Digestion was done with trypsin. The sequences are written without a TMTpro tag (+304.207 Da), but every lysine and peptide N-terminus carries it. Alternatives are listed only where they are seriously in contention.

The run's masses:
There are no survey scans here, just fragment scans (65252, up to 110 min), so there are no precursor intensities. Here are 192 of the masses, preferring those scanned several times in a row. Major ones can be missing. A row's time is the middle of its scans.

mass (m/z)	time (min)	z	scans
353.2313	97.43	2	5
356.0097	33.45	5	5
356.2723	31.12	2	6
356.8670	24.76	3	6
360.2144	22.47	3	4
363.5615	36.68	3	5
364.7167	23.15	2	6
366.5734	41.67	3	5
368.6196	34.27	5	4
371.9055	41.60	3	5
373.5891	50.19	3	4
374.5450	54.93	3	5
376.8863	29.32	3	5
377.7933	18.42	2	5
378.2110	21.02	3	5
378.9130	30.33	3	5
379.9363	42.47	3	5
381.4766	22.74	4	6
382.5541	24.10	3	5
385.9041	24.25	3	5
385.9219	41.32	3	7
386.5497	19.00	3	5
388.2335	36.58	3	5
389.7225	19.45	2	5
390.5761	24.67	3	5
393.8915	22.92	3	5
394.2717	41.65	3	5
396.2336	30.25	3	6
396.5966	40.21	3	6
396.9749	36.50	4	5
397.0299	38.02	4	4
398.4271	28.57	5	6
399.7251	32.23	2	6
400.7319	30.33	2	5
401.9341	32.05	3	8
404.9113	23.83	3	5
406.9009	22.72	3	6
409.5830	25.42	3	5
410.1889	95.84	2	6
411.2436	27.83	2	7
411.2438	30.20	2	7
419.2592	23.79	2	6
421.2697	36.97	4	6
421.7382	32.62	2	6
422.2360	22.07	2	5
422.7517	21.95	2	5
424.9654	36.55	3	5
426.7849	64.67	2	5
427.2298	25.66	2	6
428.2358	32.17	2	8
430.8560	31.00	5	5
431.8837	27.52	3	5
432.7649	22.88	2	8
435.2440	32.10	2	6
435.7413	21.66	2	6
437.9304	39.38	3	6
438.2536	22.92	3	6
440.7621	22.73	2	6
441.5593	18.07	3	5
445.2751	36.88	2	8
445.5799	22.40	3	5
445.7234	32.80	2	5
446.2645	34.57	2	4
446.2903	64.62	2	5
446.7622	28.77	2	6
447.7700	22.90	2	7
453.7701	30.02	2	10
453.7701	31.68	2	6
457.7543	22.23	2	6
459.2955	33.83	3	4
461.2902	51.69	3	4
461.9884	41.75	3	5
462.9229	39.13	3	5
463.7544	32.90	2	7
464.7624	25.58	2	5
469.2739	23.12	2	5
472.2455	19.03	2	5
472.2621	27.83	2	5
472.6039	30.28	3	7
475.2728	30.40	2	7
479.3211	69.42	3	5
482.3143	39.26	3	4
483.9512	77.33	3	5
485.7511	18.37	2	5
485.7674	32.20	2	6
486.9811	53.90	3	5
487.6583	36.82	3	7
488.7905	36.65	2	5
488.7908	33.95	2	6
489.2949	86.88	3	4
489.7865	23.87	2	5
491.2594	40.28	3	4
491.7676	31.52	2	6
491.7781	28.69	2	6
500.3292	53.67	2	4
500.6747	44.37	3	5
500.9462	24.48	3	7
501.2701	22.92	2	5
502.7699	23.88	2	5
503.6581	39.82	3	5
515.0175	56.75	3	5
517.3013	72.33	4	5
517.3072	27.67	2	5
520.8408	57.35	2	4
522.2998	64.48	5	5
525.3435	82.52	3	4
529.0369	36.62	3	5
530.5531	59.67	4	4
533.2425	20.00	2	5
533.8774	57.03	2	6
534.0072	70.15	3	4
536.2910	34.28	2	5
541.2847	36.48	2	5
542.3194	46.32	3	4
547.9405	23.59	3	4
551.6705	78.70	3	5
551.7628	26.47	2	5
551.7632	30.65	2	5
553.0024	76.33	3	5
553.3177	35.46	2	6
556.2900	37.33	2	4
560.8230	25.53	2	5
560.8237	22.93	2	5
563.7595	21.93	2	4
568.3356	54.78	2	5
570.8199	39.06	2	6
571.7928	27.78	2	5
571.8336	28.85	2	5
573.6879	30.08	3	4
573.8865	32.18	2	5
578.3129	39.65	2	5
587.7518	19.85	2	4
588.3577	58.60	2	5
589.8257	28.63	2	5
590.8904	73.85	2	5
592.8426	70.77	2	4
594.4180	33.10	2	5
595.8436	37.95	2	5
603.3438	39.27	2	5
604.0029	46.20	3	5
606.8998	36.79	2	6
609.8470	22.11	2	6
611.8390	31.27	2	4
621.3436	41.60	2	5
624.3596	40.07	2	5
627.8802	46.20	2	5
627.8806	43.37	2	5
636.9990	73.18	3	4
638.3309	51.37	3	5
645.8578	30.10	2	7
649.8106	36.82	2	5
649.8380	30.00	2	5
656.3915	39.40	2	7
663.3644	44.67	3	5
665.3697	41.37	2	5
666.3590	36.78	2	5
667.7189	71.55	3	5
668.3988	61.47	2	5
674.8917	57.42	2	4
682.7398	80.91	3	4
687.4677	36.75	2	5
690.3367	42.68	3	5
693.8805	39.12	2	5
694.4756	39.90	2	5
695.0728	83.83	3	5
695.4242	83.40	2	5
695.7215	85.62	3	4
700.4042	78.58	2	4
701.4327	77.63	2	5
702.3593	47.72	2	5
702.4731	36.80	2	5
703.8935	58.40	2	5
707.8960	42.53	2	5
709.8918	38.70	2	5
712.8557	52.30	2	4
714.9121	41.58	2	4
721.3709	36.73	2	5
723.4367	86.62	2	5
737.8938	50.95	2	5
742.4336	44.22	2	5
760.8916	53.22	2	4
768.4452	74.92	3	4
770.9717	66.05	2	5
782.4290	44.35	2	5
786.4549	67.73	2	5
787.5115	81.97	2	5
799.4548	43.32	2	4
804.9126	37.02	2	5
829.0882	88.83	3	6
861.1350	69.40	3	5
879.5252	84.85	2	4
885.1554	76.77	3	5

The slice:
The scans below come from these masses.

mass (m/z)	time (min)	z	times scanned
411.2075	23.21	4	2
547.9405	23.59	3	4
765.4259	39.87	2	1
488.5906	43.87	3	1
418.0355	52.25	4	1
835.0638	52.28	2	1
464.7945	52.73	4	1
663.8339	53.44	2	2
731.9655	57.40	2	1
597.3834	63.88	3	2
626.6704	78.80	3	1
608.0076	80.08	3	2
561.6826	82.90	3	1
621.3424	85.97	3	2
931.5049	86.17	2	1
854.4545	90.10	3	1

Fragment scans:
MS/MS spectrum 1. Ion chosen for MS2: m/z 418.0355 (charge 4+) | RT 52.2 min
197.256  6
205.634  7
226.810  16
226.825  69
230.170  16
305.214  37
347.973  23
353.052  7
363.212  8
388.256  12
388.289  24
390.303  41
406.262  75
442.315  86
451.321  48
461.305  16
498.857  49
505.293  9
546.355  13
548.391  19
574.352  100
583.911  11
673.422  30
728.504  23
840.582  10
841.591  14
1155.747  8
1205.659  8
Peak identities: 305.214: tag ion; 406.262: b1+; 442.315: y2++; 451.321: y1+; 498.857: y3++; 546.355: a3+; 548.391: y4++; 574.352: b3+; 583.911: y5++; 673.422: b4+
Possible identities:
#1 TPAVIKK: 0.99

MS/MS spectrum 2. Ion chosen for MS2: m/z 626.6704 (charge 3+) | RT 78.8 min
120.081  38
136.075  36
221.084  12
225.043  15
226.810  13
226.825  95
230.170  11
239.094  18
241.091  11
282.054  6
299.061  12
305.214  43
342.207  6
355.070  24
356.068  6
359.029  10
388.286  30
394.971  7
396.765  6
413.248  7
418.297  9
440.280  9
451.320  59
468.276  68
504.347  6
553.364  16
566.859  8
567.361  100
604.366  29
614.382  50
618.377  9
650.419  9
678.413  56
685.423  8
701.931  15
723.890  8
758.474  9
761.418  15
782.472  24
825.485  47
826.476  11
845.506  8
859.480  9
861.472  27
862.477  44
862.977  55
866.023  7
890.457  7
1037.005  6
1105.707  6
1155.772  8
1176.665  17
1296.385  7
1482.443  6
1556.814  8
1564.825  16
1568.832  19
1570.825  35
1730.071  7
Peak identities: 120.081: imm(F); 136.075: imm(Y); 305.214: tag ion; 440.280: a1+; 451.320: y1+; 468.276: b1+; 614.382: y2+; 650.419: a3+; 678.413: b3+; 761.418: y3+; 825.485: b4+; 890.457: y4+
Possible identities:
#1 YPIFYEM(ox)YK: 0.99

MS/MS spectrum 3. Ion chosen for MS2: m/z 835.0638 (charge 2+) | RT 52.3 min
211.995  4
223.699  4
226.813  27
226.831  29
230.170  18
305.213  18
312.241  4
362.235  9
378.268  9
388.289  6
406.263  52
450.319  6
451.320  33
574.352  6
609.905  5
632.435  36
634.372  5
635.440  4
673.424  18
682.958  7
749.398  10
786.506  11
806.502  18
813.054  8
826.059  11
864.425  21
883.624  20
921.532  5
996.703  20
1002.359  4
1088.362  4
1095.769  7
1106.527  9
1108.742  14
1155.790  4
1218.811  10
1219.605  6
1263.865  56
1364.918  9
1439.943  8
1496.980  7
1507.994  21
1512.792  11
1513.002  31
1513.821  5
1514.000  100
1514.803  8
The same neutral mass as scan 1, in a different charge state and at about the same time. Recurring here: that scan's b1+, b3+, b4+ and y1+.
Peak identities: 305.213: tag ion; 378.268: a1+; 406.263: b1+; 451.320: y1+; 574.352: b3+; 609.905: b6++; 632.435: y6++; 673.424: b4+; 786.506: b5+; 826.059: parent-H2O++; 883.624: y2+; 996.703: y3+; 1095.769: y4+; 1218.811: b6+; 1263.865: y6+
Possible identities:
#1 TPAVIKK: 0.95

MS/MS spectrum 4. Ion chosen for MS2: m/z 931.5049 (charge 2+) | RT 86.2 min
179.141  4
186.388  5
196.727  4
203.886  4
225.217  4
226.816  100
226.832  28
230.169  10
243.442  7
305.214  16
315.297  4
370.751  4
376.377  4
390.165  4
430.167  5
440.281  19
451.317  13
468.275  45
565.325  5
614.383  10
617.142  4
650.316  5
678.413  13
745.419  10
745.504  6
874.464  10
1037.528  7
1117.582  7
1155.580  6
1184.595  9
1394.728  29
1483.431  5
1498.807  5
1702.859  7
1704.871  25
Against scan 2, this peptide measures about 15.99 Da lighter. Recurring here: scan 2's b1+, b3+, y1+ and y2+. Moved by the same mass: that scan's y3+ to 745.419, y4+ to 874.464.
Peak identities: 305.214: tag ion; 440.281: a1+; 451.317: y1+; 468.275: b1+; 565.325: b2+; 614.383: y2+; 650.316: PIFYE internal; 678.413: b3+; 745.419: y3+; 874.464: y4+; 1037.528: y5+; 1117.582: b6+; 1184.595: y6+; 1394.728: y8+
Possible identities:
#1 YPIFYEMYK: 0.99

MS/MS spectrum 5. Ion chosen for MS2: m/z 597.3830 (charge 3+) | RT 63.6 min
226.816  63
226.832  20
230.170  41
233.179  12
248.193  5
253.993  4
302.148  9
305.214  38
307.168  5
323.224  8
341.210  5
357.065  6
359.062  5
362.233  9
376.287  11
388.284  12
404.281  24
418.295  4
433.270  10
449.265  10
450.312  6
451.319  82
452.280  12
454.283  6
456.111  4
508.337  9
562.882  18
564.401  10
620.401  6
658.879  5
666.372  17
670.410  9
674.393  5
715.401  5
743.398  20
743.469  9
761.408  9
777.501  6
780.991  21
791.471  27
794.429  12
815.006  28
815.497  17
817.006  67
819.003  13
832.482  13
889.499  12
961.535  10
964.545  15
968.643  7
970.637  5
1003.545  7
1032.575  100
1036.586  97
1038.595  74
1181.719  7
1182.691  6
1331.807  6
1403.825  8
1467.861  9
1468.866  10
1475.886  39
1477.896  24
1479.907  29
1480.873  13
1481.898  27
Peak identities: 305.214: tag ion; 451.319: y1+; 452.280: b1+; 562.882: y4++; 620.401: y5++; 666.372: b3+; 670.410: b6++; 794.429: b4+; 889.499: b5-H2O+
Possible identities:
#1 FVDQLKK: 0.90

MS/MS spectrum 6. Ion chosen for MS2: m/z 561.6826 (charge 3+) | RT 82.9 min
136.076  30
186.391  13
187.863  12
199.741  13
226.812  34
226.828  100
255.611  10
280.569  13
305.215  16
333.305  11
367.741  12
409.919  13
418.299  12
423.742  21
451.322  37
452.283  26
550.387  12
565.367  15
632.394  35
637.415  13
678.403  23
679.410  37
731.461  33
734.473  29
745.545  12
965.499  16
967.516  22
Peak identities: 305.215: tag ion; 367.741: y4++; 451.322: y1+; 550.387: y2+; 632.394: b3+; 637.415: y3+; 731.461: b4+; 734.473: y4+
Possible identities:
#1 VDLVFAPSVK: 0.99

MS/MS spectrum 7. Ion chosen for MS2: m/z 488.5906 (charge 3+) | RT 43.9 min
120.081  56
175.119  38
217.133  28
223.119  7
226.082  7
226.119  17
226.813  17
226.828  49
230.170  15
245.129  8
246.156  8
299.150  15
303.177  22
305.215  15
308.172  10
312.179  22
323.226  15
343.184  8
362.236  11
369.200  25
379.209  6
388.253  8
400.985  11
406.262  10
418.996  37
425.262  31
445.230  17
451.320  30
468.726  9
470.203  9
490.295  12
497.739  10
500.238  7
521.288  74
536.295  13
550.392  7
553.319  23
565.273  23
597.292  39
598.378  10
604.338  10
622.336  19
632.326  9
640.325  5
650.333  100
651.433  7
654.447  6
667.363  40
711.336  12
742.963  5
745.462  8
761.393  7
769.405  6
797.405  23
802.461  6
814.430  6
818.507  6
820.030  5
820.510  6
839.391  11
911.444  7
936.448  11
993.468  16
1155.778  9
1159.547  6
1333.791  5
Peak identities: 120.081: imm(F); 175.119: y1+; 305.215: tag ion; 312.179: y2+; 379.209: QLH internal; 406.262: b1+; 425.262: y3+; 521.288: b2+; 536.295: y4-NH3+; 553.319: y4+; 622.336: a3+; 632.326: b3-H2O+; 650.333: b3+; 667.363: y5+; 769.405: a4+; 797.405: b4+; 814.430: y6+; 911.444: b5+
Possible identities:
#1 TDEFNQLHR: 0.99

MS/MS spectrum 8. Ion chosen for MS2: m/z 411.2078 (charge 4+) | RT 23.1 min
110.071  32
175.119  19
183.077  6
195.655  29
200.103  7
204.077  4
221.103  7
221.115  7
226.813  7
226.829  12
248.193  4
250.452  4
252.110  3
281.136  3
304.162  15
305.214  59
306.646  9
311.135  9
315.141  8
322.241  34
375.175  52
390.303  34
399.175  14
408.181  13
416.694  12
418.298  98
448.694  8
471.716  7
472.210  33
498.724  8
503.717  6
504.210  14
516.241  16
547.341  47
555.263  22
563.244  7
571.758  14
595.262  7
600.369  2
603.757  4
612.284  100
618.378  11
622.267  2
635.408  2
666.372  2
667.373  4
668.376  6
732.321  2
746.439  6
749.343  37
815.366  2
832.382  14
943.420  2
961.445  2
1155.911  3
Peak identities: 110.071: imm(H); 175.119: y1+; 200.103: AQ internal; 221.115: y3++; 250.452: y7+++; 252.110: HGG internal; 304.162: y2+; 305.214: tag ion; 306.646: y6++; 375.175: y7++; 390.303: a1+; 416.694: y8-CH4SO++; 418.298: b1+; 448.694: y8++; 503.717: y9-H2O++; 504.210: y9-NH3++; 547.341: b2+; 555.263: y5+; 595.262: y6-NH3+; 600.369: b3-H2O+; 603.757: y11-H2O++; 612.284: y6+; 618.378: b3+; 732.321: y7-NH3+; 746.439: b4+; 749.343: y7+; 832.382: y8-CH4SO+
Possible identities:
#1 IEAQM(ox)HGGGHER: 0.99

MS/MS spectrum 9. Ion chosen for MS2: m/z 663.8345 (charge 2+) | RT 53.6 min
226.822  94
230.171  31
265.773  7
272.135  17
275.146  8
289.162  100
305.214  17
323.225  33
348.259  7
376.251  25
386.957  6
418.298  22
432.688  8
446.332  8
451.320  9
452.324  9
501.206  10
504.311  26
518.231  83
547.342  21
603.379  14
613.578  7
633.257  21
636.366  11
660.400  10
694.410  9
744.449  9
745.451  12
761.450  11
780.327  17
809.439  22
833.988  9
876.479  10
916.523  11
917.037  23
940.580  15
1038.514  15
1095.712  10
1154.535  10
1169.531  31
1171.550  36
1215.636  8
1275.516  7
Peak identities: 272.135: y2-NH3+; 289.162: y2+; 305.214: tag ion; 418.298: b1+; 501.206: y4-NH3+; 518.231: y4+; 547.342: b2+; 633.257: y5+; 694.410: b3+; 780.327: y6+; 809.439: b4+; 1038.514: b6+
Possible identities:
#1 LEFN(deam)NDNR: 0.99

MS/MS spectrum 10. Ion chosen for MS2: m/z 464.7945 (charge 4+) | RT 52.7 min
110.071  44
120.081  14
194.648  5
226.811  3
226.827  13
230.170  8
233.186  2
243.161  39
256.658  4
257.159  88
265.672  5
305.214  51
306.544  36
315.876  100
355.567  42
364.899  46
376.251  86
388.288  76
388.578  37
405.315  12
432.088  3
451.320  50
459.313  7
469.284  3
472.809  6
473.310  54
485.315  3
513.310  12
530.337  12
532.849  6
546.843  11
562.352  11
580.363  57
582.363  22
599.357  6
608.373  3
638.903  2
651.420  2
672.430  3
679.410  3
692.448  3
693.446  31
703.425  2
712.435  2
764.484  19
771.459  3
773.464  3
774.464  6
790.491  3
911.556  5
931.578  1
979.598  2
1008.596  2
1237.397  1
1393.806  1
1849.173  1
Peak identities: 110.071: imm(H); 120.081: imm(F); 257.159: b2++; 305.214: tag ion; 315.876: b3+++; 364.899: b4+++; 376.251: b1+; 388.578: b5+++; 451.320: y1+; 469.284: b7+++; 473.310: b3++; 485.315: a2+; 513.310: b2+; 546.843: b4++; 562.352: y2-H2O+; 580.363: y2+; 582.363: b5++; 638.903: b6++; 672.430: y6++; 693.446: y3+; 703.425: b7++; 764.484: y4+; 911.556: y5+
Possible identities:
#1 AHKFALEK: 0.99

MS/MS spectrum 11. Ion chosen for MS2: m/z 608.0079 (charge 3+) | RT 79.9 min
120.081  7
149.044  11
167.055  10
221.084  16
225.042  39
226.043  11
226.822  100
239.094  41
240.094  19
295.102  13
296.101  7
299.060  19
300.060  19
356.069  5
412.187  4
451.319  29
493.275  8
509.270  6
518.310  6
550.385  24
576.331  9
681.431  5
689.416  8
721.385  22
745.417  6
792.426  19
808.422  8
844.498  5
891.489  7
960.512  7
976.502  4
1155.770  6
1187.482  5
Peak identities: 120.081: imm(F); 451.319: y1+; 493.275: b2+; 550.385: y2+; 721.385: b4+; 792.426: b5+; 844.498: y4+; 891.489: b6+; 960.512: b7-H2O+
Possible identities:
#1 GMIN(deam)AVSFM(ox)VK: 0.98

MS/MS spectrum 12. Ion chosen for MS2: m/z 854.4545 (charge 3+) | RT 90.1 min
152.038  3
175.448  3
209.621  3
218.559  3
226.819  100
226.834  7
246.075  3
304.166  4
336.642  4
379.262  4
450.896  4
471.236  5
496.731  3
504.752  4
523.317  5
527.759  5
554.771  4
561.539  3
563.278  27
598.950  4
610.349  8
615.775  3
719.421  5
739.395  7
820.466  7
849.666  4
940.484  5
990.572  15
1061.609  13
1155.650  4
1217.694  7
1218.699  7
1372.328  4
Peak identities: 304.166: FGV internal; 523.317: b2+; 610.349: b3+; 719.421: y7+; 739.395: b4+; 820.466: y8+; 940.484: b6+; 990.572: y10+; 1061.609: y11+; 1217.694: y13+; 1218.699: y13+ M+1
Possible identities:
#1 FASENSNAAFGVAGITFGLGGLR picked at isotope +1: 0.90

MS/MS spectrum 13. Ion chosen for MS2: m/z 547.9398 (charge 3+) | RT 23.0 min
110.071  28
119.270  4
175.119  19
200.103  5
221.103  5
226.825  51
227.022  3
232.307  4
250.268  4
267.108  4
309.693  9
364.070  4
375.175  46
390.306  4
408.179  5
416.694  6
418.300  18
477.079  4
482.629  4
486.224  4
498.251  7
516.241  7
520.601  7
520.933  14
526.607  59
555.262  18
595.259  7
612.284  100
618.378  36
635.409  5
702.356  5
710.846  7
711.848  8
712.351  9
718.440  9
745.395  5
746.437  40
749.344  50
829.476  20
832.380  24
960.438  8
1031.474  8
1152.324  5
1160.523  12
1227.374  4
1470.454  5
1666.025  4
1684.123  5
Same neutral mass as scan 8, at another charge and at about the same time. Recurring here: that scan's b1+, b3+, b4+, y1+, y5+, y6+, y7+ and y7++.
Peak identities: 110.071: imm(H); 175.119: y1+; 200.103: AQ internal; 267.108: HE internal; 375.175: y7++; 390.306: a1+; 418.300: b1+; 526.607: parent-CH4SO+++; 555.262: y5+; 595.259: y6-NH3+; 612.284: y6+; 618.378: b3+; 718.440: a4+; 746.437: b4+; 749.344: y7+; 829.476: b5-CH4SO+; 832.380: y8-CH4SO+; 960.438: y9-CH4SO+; 1031.474: y10-CH4SO+; 1160.523: y11-CH4SO+
Possible identities:
#1 IEAQM(ox)HGGGHER: 0.99

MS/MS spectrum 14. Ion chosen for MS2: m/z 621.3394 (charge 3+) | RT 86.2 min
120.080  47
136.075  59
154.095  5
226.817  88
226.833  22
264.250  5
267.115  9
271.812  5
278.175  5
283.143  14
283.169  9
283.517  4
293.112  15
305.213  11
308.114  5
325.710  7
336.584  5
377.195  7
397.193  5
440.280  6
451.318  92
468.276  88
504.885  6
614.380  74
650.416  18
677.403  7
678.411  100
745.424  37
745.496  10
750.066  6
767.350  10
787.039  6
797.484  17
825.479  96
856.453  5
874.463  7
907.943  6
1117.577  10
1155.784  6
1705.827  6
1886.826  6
The same neutral mass as scan 4, in a different charge state and at about the same time. Recurring here: that scan's b1+, b3+, b6+, y1+, y2+, y3+ and y4+.
Peak identities: 120.080: imm(F); 136.075: imm(Y); 293.112: YE internal; 305.213: tag ion; 440.280: a1+; 451.318: y1+; 468.276: b1+; 614.380: y2+; 650.416: a3+; 678.411: b3+; 745.424: y3+; 797.484: a4+; 825.479: b4+; 856.453: y4-H2O+; 874.463: y4+; 1117.577: b6+
Possible identities:
#1 YPIFYEMYK: 0.99

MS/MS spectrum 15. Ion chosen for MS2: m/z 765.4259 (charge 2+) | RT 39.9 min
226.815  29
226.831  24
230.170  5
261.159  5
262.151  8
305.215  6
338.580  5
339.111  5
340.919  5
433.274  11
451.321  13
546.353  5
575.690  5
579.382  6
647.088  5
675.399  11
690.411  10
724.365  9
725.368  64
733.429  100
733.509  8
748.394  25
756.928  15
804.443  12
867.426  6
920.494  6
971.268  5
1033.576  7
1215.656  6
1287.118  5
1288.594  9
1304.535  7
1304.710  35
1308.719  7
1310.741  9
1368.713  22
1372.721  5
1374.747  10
Peak identities: 305.215: tag ion; 433.274: b1+; 451.321: y1+; 546.353: b2+; 579.382: y2+; 675.399: b3+; 733.429: parent-CH4SO++; 804.443: b4+
Possible identities:
#1 QIEEM(ox)QK: 0.90

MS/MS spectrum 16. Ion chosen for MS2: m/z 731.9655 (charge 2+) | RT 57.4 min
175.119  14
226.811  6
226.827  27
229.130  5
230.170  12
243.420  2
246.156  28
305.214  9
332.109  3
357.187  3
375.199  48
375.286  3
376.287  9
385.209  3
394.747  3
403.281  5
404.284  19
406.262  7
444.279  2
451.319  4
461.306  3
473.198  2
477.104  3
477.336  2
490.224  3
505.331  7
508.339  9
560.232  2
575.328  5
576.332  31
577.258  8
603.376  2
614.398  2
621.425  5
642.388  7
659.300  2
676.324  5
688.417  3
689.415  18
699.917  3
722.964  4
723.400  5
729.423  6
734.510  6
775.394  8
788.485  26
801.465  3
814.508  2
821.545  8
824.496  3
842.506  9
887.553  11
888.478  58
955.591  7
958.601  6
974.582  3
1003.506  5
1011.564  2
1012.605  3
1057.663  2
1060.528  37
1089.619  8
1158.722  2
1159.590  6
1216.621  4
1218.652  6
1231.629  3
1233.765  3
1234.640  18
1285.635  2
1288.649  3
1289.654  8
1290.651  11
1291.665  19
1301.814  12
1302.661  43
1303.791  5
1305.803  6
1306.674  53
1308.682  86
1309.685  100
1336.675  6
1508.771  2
Peak identities: 305.214: tag ion; 406.262: b1+; 451.319: y1+; 477.336: a2+; 505.331: b2+; 508.339: y2+; 614.398: a3+; 621.425: y3+; 642.388: b3+; 722.964: parent-H2O++; 729.423: b4+; 734.510: y4+; 814.508: a5+; 821.545: y5+; 824.496: b5-H2O+; 842.506: b5+; 955.591: b6+; 958.601: y6+; 1012.605: b7+; 1057.663: y7+
Possible identities:
#1 TVHSLLGK: 0.90
Apparently also in the isolation window: VGDIVVSDEAR (2+), giving 175.119: y1+; 246.156: y2+; 375.199: y3+; 461.306: b2+; 490.224: y4+; 576.332: b3+; 577.258: y5+; 676.324: y6+; 689.415: b4+; 775.394: y7+; 788.485: b5+; 887.553: b6+; 888.478: y8+; 974.582: b7+; 1003.506: y9+; 1060.528: y10+; 1218.652: b9+

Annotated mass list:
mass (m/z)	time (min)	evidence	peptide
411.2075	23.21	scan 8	IEAQM(ox)HGGGHER
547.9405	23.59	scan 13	IEAQM(ox)HGGGHER
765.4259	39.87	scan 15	QIEEM(ox)QK
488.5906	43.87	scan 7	TDEFNQLHR
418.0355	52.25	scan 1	TPAVIKK
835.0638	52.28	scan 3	TPAVIKK
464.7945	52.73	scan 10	AHKFALEK
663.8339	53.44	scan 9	LEFN(deam)NDNR
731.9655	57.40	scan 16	TVHSLLGK
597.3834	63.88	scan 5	FVDQLKK
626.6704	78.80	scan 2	YPIFYEM(ox)YK
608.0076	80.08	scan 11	GMIN(deam)AVSFM(ox)VK
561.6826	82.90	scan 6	VDLVFAPSVK
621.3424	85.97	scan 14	YPIFYEMYK
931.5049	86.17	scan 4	YPIFYEMYK
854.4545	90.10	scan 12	FASENSNAAFGVAGITFGLGGLR picked at isotope +1